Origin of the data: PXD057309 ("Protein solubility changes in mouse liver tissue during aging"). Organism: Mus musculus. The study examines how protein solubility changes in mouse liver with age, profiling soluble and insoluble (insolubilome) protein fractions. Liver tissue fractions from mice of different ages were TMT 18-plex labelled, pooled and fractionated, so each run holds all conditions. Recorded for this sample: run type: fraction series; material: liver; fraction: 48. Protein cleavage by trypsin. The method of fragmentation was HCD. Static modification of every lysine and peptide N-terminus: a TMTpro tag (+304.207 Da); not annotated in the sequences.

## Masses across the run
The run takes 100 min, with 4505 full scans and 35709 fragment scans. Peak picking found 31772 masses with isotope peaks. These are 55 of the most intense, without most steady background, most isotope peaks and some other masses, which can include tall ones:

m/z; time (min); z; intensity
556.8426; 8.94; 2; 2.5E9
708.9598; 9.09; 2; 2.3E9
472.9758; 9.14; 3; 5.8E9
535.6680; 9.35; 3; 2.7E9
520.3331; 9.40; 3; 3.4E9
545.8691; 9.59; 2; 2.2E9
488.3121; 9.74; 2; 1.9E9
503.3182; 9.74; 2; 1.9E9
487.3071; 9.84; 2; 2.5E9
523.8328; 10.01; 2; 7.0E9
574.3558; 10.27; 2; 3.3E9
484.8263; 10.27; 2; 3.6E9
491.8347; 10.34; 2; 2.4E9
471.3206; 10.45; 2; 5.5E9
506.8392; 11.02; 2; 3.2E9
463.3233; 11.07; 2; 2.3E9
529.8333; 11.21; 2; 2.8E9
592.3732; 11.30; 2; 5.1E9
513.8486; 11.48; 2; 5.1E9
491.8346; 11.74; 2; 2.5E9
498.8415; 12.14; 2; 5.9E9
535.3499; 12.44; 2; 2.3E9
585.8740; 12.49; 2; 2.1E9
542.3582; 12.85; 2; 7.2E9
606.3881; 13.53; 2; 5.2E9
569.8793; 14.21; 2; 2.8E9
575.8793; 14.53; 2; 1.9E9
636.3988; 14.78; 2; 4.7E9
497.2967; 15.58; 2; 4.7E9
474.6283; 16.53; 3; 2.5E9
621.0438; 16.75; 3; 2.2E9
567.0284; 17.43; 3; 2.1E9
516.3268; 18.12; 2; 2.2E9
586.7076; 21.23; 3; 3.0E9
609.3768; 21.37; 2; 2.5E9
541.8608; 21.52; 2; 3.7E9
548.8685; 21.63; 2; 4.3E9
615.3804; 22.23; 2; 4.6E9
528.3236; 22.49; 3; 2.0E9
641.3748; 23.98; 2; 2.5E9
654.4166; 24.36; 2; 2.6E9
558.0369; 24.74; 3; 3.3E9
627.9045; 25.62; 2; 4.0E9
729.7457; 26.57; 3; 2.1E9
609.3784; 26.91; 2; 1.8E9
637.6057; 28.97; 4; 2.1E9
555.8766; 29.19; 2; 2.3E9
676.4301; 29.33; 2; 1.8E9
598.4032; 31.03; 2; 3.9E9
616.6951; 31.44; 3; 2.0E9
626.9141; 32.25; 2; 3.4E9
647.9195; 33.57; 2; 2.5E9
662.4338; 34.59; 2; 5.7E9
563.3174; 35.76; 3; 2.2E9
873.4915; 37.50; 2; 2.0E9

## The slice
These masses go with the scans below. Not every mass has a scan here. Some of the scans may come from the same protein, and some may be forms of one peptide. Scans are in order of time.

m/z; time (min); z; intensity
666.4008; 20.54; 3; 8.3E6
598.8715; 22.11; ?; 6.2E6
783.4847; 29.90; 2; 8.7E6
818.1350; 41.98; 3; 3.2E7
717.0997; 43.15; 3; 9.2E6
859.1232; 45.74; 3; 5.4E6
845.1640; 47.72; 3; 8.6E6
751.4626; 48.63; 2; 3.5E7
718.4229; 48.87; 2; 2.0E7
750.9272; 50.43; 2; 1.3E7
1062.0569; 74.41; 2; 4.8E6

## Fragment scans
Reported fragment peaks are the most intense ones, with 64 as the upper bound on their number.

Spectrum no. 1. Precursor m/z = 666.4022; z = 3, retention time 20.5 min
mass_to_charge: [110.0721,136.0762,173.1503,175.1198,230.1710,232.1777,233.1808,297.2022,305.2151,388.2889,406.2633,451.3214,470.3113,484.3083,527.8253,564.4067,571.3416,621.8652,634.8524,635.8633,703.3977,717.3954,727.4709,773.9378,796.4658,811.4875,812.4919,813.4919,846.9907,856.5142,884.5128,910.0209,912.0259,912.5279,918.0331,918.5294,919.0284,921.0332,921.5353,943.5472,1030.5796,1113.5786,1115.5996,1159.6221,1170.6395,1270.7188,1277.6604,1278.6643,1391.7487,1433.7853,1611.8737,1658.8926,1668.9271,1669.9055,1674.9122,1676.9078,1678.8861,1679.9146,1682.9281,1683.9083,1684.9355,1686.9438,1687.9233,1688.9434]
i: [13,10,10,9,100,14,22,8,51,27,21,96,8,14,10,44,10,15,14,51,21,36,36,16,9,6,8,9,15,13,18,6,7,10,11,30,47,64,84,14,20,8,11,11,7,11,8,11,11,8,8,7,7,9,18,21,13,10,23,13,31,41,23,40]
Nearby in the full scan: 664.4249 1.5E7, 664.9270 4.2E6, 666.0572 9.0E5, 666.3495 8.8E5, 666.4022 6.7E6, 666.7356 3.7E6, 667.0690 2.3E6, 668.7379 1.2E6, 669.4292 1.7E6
Ion assignments:
451.3214: y1 +K
564.4067: y2 +L
727.4709: y3 +Y
856.5142: y4 +E
943.5472: y5 +S
1030.5796: y6 +S
1159.6221: y7 +E
796.4658: y8²⁺ +K
406.2633: b1 +T
484.3083: b3²⁺ +KE
527.8253: b4²⁺ +S
571.3416: b5²⁺ +S
1270.7188: b6 +E
635.8633: b6²⁺
1433.7853: b7 +Y
717.3954: b7²⁺
773.9378: b8²⁺ +L
136.0762: immonium Y
305.2151: tag ion
Peptide matches:
1. TKESSEYLK (high)
Protein: Clustered mitochondria protein homolog (Cluh, Q5SW19)

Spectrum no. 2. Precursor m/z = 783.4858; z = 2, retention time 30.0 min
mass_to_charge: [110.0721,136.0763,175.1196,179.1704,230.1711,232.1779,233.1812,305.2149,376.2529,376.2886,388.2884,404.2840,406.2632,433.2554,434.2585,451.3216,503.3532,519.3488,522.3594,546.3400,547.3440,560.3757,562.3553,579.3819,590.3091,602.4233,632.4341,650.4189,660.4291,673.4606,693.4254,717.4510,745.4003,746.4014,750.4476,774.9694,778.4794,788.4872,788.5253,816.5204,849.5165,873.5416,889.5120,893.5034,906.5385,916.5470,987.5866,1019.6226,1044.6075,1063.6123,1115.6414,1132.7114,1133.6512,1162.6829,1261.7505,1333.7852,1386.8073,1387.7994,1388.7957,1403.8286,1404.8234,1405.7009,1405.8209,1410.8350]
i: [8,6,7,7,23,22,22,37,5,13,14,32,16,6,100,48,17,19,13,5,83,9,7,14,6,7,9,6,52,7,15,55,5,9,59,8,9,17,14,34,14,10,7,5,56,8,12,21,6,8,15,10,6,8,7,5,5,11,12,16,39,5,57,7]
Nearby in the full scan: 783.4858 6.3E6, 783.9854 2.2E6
Ion assignments:
451.3216: y1 +K
579.3819: y2 +Q
693.4254: y3 +N
750.4476: y4 +G
849.5165: y5 +V
906.5385: y6 +G
1019.6226: y7 +I
1132.7114: y8 +I
434.2585: b1 +E
547.3440: b2 +I
660.4291: b3 +I
717.4510: b4 +G
816.5204: b5 +V
873.5416: b6 +G
987.5866: b7 +N
1115.6414: b8 +Q
562.3553: y2-NH3
889.5120: y6-NH3
406.2632: a1
519.3488: a2
632.4341: a3
788.5253: a5
774.9694: precursor-NH3²⁺
305.2149: tag ion
Peptide matches:
1. EIIGVGNQK (high)
Protein: HEAT repeat-containing protein 1 (Heatr1, G3X9B1)
Probably mixed in: VVGLDQQAK (2+, m/z 783.48): b2 503.3532, y2 522.3594, b3 560.3757, y3 650.4189, b4 673.4606, y4 778.4794, b5 788.4872, y5 893.5034, b6 916.5470, b7 1044.6075, y7 1063.6123, y8 1162.6829

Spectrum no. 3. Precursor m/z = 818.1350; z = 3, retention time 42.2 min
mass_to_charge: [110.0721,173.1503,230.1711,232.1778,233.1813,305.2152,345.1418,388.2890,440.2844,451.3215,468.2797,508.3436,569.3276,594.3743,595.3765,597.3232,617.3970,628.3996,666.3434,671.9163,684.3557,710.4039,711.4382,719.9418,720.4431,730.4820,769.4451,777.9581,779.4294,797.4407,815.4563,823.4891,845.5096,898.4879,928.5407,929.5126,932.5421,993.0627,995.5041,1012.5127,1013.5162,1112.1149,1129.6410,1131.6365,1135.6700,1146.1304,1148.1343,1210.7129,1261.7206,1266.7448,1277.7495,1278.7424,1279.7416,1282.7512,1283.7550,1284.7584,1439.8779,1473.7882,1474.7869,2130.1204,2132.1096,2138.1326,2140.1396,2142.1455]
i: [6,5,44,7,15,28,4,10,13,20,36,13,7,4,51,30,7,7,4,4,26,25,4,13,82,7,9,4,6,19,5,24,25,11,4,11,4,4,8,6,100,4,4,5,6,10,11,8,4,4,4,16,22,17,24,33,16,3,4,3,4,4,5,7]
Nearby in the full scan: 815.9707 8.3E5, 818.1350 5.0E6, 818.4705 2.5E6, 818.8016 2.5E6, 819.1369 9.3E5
Ion assignments:
451.3215: y1 +K
508.3436: y2 +G
595.3765: y3 +S
710.4039: y4 +D
823.4891: y5 +L
628.3996: y6²⁺ +K
671.9163: y7²⁺ +S
1439.8779: y8 +P
720.4431: y8²⁺
777.9581: y9²⁺ +D
928.5407: y12²⁺ +SLT
993.0627: y13²⁺ +E
468.2797: b1 +Y
597.3232: b2 +E
684.3557: b3 +S
797.4407: b4 +L
898.4879: b5 +T
1013.5162: b6 +D
815.4563: b9²⁺ +PSK
929.5126: b11²⁺ +LD
711.4382: y8-H2O²⁺
769.4451: y9-NH3²⁺
666.3434: b3-H2O
779.4294: b4-H2O
995.5041: b6-H2O
440.2844: a1
569.3276: a2
617.3970: int. PSK
730.4820: int. PSKL
845.5096: int. PSKLD
932.5421: int. PSKLDS
305.2152: tag ion
Peptide matches:
1. YESLTDPSKLDSGK (high)
Protein: Heat shock protein HSP 90-beta (Hsp90ab1, P11499) (or a close relative)

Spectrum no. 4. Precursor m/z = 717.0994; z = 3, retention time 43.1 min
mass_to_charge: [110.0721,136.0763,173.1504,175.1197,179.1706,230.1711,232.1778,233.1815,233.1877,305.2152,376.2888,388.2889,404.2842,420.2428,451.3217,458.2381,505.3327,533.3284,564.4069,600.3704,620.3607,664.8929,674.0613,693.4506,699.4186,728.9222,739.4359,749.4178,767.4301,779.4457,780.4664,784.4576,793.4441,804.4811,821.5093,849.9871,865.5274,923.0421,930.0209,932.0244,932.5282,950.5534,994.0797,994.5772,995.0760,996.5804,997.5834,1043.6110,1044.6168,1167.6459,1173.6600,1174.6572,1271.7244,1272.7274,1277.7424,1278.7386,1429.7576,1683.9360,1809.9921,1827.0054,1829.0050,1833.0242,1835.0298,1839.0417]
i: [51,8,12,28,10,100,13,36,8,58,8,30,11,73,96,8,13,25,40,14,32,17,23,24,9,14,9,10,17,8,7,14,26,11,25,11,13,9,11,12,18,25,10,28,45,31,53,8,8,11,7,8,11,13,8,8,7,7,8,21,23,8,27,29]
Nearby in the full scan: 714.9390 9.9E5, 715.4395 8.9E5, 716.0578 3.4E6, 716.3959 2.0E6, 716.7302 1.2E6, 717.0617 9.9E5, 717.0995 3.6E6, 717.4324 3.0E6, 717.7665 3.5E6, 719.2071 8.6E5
Ion assignments:
451.3217: y1 +K
564.4069: y2 +L
693.4506: y3 +E
821.5093: y4 +Q
950.5534: y5 +E
865.5274: y9²⁺
420.2428: b1 +D
533.3284: b2 +L
620.3607: b3 +S
767.4301: b4 +F
600.3704: b5²⁺ +K
664.8929: b6²⁺ +E
728.9222: b7²⁺ +Q
793.4441: b8²⁺ +E
849.9871: b9²⁺ +L
804.4811: y4-NH3
749.4178: b4-H2O
505.3327: a2
739.4359: a4
305.2152: tag ion
Peptide matches:
1. DLSFKEQELK (high)
Protein: Mitogen-activated protein kinase kinase kinase 20 (Map3k20, Q9ESL4)

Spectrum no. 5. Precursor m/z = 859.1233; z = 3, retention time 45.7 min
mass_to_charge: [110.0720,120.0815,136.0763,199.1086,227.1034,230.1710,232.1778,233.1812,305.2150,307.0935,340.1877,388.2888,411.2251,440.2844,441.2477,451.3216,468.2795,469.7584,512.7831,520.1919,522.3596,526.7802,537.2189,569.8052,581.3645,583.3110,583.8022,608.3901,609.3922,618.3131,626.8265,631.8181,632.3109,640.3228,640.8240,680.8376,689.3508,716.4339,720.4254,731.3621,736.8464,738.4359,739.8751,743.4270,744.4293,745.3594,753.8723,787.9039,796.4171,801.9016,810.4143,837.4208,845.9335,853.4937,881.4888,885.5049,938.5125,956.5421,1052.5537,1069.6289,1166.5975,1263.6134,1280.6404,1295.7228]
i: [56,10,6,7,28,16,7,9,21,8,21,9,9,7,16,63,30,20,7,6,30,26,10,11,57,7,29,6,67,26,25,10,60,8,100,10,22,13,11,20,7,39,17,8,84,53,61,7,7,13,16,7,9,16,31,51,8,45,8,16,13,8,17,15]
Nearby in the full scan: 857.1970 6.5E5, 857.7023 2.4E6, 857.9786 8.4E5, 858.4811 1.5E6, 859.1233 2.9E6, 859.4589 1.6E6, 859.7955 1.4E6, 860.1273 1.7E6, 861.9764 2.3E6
Ion assignments:
451.3216: y1 +K
522.3596: y2 +A
609.3922: y3 +S
738.4359: y4 +E
885.5049: y5 +F
956.5421: y6 +A
1069.6289: y7 +L
1295.7228: y9 +PE
468.2795: b1 +Y
581.3645: b2 +L
744.4293: b3 +Y
881.4888: b4 +H
441.2477: b4²⁺
938.5125: b5 +G
469.7584: b5²⁺
1052.5537: b6 +N
526.7802: b6²⁺
1166.5975: b7 +N
583.8022: b7²⁺
1280.6404: b8 +N
640.8240: b8²⁺
689.3508: b9²⁺ +P
753.8723: b10²⁺ +E
810.4143: b11²⁺ +L
845.9335: b12²⁺ +A
720.4254: y4-H2O
1263.6134: b8-NH3
631.8181: b8-H2O²⁺
632.3109: b8-NH3²⁺
680.8376: b9-NH3²⁺
745.3594: b10-NH3²⁺
801.9016: b11-NH3²⁺
837.4208: b12-NH3²⁺
440.2844: a1
716.4339: a3
853.4937: a4
199.1086: int. PE-CO
227.1034: int. PE
340.1877: int. PEL
411.2251: int. PELA
110.0720: immonium H
120.0815: immonium F
136.0763: immonium Y
305.2150: tag ion
Peptide matches:
1. YLYHGNNNPELAFESAK (high)
Protein: MKIAA0225 protein (Nup205, Q6ZQG1)

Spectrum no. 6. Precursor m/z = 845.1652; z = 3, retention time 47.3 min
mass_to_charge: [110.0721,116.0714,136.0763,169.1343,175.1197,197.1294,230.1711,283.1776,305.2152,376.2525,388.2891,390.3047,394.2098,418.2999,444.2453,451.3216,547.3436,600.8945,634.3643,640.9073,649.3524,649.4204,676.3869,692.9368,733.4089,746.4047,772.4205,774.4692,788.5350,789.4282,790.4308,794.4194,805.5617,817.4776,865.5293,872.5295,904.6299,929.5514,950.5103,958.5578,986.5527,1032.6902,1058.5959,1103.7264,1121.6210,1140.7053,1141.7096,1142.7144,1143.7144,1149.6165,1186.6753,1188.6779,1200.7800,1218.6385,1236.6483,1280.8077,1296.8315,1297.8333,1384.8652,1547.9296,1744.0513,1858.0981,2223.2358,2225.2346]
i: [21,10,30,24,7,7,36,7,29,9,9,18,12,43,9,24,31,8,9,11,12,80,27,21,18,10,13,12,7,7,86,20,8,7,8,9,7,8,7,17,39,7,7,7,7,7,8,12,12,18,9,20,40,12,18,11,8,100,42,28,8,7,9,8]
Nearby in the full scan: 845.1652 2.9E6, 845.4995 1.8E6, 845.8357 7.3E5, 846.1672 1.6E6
Ion assignments:
451.3216: y1 +K
805.5617: y4 +VVR
904.6299: y5 +V
1032.6902: y6 +Q
1103.7264: y7 +A
1200.7800: y8 +P
600.8945: y8²⁺
1297.8333: y9 +P
649.4204: y9²⁺
1384.8652: y10 +S
692.9368: y10²⁺
1547.9296: y11 +Y
774.4692: y11²⁺
1744.0513: y13 +PV
872.5295: y13²⁺
1858.0981: y15 +GG
929.5514: y15²⁺
1058.5959: y17²⁺ +EE
418.2999: b1 +L
547.3436: b2 +E
676.3869: b3 +E
733.4089: b4 +G
790.4308: b5 +G
986.5527: b7 +PV
1149.6165: b8 +Y
1236.6483: b9 +S
788.5350: y4-NH3
1280.8077: y9-NH3
640.9073: y9-NH3²⁺
772.4205: b5-H2O
1218.6385: b9-H2O
390.3047: a1
958.5578: a7
1121.6210: a8
169.1343: int. PV-CO
197.1294: int. PV
394.2098: int. PPAQ
136.0763: immonium Y
305.2152: tag ion
Peptide matches:
1. LEEGGPVYSPPAQVVVRK (high)
Protein: Mitochondrial proton/calcium exchanger protein (Letm1, Q9Z2I0)

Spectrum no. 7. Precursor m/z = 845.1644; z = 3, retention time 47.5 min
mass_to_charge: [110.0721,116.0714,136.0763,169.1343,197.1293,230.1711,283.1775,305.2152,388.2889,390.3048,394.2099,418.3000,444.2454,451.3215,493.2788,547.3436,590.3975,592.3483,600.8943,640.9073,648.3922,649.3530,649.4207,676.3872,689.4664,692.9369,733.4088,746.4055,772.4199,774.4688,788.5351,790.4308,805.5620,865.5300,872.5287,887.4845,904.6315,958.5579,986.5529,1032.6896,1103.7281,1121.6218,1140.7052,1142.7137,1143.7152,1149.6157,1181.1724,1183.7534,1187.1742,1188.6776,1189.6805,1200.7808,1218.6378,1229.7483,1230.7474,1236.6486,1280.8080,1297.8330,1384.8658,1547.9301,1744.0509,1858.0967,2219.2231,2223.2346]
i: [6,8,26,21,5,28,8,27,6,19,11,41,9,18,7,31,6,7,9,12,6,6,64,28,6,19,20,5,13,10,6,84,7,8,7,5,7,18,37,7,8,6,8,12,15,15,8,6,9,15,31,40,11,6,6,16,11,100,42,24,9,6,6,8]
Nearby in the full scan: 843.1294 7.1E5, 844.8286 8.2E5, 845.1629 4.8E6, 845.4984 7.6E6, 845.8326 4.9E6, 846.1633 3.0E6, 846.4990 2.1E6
Same precursor as scan 6 and at about the same time. Shared peaks include scan 6's y9²⁺, y10, y10²⁺, y11, y11²⁺, y13, y13²⁺ and y15.
Ion assignments:
451.3215: y1 +K
805.5620: y4 +VVR
904.6315: y5 +V
1032.6896: y6 +Q
1103.7281: y7 +A
1200.7808: y8 +P
600.8943: y8²⁺
1297.8330: y9 +P
649.4207: y9²⁺
1384.8658: y10 +S
692.9369: y10²⁺
1547.9301: y11 +Y
774.4688: y11²⁺
1744.0509: y13 +PV
872.5287: y13²⁺
1858.0967: y15 +GG
418.3000: b1 +L
547.3436: b2 +E
676.3872: b3 +E
733.4088: b4 +G
790.4308: b5 +G
887.4845: b6 +P
986.5529: b7 +V
1149.6157: b8 +Y
1236.6486: b9 +S
590.3975: y2-NH3
689.4664: y3-NH3
788.5351: y4-NH3
1183.7534: y8-NH3
1280.8080: y9-NH3
640.9073: y9-NH3²⁺
772.4199: b5-H2O
1218.6378: b9-H2O
390.3048: a1
648.3922: a3
958.5579: a7
1121.6218: a8
169.1343: int. PV-CO
197.1293: int. PV
394.2099: int. PPAQ
493.2788: int. PPAQV
592.3483: int. PPAQVV
136.0763: immonium Y
305.2152: tag ion
Peptide matches:
1. LEEGGPVYSPPAQVVVRK (high)
Protein: Mitochondrial proton/calcium exchanger protein (Letm1, Q9Z2I0)

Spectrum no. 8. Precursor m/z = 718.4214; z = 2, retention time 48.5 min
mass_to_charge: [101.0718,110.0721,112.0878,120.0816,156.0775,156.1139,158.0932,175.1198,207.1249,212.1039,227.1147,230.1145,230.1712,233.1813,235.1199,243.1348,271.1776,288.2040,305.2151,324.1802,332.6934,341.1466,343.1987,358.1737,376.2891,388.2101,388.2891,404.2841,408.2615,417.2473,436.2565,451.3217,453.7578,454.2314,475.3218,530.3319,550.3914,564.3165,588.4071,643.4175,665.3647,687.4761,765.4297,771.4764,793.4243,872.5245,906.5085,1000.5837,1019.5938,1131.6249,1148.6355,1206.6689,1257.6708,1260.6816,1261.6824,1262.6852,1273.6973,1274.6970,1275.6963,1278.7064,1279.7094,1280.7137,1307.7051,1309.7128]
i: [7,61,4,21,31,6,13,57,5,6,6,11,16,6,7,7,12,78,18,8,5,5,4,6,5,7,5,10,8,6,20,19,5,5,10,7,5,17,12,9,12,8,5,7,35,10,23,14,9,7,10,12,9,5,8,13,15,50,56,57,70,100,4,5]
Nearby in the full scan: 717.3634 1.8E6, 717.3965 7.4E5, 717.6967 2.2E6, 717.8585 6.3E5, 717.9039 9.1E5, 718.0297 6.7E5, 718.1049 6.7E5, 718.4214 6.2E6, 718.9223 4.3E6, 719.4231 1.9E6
Ion assignments:
175.1198: y1 +R
288.2040: y2 +L
417.2473: y3 +E
530.3319: y4 +L
643.4175: y5 +L
771.4764: y6 +Q
872.5245: y7 +T
1000.5837: y8 +Q
436.2565: b1 +M
564.3165: b2 +Q
665.3647: b3 +T
793.4243: b4 +Q
906.5085: b5 +L
1019.5938: b6 +L
1148.6355: b7 +E
158.0932: y1-NH3
271.1776: y2-NH3
408.2615: a1
765.4297: a4
343.1987: int. TQL
358.1737: int. QTQ
101.0718: immonium Q
112.0878: immonium R-NH3
305.2151: tag ion
Peptide matches:
1. MQTQLLELR (high)
Protein: GRIP1-associated protein 1 (Gripap1, Q8VD04)

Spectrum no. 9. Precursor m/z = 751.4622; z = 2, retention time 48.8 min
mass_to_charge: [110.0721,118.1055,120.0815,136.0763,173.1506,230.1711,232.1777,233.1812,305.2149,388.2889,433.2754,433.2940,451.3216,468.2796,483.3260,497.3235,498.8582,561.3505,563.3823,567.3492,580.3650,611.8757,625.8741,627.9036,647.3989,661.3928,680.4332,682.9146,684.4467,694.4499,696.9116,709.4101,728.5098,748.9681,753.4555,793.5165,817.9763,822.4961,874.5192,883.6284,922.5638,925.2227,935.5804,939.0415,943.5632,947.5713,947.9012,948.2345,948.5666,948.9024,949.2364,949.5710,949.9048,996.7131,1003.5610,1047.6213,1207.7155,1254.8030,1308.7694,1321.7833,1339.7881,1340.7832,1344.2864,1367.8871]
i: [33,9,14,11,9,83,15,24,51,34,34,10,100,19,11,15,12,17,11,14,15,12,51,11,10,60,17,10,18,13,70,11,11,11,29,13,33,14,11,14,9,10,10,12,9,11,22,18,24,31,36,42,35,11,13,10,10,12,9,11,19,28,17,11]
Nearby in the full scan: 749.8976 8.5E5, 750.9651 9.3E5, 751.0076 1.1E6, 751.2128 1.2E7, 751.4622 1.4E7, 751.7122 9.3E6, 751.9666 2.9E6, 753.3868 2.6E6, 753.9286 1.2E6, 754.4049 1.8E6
Ion assignments:
451.3216: y1 +K
580.3650: y2 +E
709.4101: y3 +E
822.4961: y4 +L
935.5804: y5 +L
468.2796: b1 +Y
567.3492: b2 +V
680.4332: b3 +L
793.5165: b4 +L
922.5638: b5 +E
136.0763: immonium Y
305.2149: tag ion
Peptide matches:
1. YVLLEEK (high)
Protein: Alpha-2-macroglobulin receptor-associated protein (Lrpap1, P55302)

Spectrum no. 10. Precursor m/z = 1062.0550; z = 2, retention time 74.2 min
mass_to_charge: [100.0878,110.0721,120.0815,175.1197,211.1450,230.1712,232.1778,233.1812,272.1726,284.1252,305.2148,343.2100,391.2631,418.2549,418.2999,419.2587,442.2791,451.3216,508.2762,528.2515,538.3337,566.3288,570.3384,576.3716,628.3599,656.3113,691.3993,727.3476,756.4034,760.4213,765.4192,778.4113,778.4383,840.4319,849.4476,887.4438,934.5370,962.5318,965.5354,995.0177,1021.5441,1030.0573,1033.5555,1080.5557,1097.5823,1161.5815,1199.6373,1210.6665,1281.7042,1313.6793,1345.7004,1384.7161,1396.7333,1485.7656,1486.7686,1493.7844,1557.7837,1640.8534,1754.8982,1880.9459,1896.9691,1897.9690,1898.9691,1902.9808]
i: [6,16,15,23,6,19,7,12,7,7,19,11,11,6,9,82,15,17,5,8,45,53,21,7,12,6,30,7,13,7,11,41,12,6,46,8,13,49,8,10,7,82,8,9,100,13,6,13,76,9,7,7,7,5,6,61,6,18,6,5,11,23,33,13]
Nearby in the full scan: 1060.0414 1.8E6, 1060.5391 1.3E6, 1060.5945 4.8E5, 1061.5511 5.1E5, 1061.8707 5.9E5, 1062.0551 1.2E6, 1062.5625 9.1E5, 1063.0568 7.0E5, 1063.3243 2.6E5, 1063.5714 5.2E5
Ion assignments:
175.1197: y1 +R
1161.5815: y10
1345.7004: y12 +AI
1557.7837: y14 +PD
419.2587: b1 +N
566.3288: b2 +F
778.4113: b4 +PD
849.4476: b5 +A
962.5318: b6 +I
442.2791: y4-CH4SO
570.3384: y5-CH4SO
756.4034: y7-CH4SO
887.4438: y8-CH4SO
1097.5823: y10-CH4SO
1210.6665: y11-CH4SO
1281.7042: y12-CH4SO
1396.7333: y13-CH4SO
1493.7844: y14-CH4SO
1640.8534: y15-CH4SO
391.2631: a1
538.3337: a2
934.5370: a6
1030.0573: precursor-CH4SO²⁺
284.1252: int. PDA
528.2515: int. PLMGE
656.3113: int. PLMGEQ
120.0815: immonium F
305.2148: tag ion
Peptide matches:
1. NFPDAIPLMGEQALM[+15.9949]R (low)
2. NFPDAIPLM[+15.9949]GEQALMR (low)
The peaks do not settle the modification site.
Protein: Kynurenine 3-monooxygenase (Kmo, Q91WN4)

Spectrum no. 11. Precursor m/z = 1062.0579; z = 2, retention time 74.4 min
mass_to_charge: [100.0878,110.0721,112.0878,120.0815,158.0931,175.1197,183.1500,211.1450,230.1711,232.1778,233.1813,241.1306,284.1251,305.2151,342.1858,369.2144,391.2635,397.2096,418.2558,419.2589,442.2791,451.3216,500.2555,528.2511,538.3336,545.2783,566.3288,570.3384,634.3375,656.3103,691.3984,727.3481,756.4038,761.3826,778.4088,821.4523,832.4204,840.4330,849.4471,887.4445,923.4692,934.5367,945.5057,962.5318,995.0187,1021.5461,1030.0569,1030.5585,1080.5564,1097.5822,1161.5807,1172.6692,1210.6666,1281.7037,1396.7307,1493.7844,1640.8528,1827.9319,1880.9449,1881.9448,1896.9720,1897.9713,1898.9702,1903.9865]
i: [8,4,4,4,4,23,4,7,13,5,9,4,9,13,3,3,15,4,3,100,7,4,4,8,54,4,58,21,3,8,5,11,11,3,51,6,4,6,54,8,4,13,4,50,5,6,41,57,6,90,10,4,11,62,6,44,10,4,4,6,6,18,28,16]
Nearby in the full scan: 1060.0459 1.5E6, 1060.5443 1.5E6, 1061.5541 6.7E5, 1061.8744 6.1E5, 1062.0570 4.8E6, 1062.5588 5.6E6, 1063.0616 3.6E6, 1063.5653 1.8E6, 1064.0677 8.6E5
Ion assignments:
175.1197: y1 +R
634.3375: y5
1161.5807: y10
419.2589: b1 +N
566.3288: b2 +F
778.4088: b4 +PD
849.4471: b5 +A
962.5318: b6 +I
1172.6692: b8 +PL
158.0931: y1-NH3
442.2791: y4-CH4SO
570.3384: y5-CH4SO
756.4038: y7-CH4SO
887.4445: y8-CH4SO
1097.5822: y10-CH4SO
1210.6666: y11-CH4SO
1281.7037: y12-CH4SO
1396.7307: y13-CH4SO
1493.7844: y14-CH4SO
1640.8528: y15-CH4SO
761.3826: b4-NH3
832.4204: b5-NH3
945.5057: b6-NH3
391.2635: a1
538.3336: a2
821.4523: a5
934.5367: a6
1030.0569: precursor-CH4SO²⁺
183.1500: int. IP-CO
211.1450: int. IP
284.1251: int. PDA
342.1858: int. PLM
397.2096: int. PDAI
528.2511: int. PLMGE
656.3103: int. PLMGEQ
112.0878: immonium R-NH3
120.0815: immonium F
305.2151: tag ion
1030.5585: precursor-CH4SO²⁺ isotope
Peptide matches:
1. NFPDAIPLMGEQALM[+15.9949]R (fairly high)
2. NFPDAIPLM[+15.9949]GEQALMR (very low)
The peaks do not settle the modification site.
Protein: Kynurenine 3-monooxygenase (Kmo, Q91WN4)

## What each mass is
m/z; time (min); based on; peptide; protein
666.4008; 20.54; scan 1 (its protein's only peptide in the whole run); TKESSEYLK; Cluh (rests on one peptide)
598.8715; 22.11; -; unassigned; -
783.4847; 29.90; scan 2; EIIGVGNQK; Heatr1
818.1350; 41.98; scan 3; YESLTDPSKLDSGK; Hsp90ab1 (or a close relative)
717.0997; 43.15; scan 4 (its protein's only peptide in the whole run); DLSFKEQELK; Map3k20 (rests on one peptide)
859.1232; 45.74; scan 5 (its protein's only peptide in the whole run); YLYHGNNNPELAFESAK; Nup205 (rests on one peptide)
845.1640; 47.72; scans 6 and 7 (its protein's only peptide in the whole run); LEEGGPVYSPPAQVVVRK; Letm1 (rests on one peptide)
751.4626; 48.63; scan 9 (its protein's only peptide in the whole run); YVLLEEK; Lrpap1 (rests on one peptide)
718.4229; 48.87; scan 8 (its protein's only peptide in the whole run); MQTQLLELR; Gripap1 (rests on one peptide)
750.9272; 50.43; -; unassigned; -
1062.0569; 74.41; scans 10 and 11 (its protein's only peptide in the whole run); NFPDAIPLMGEQALM[+15.9949]R (site uncertain); Kmo (rests on one peptide)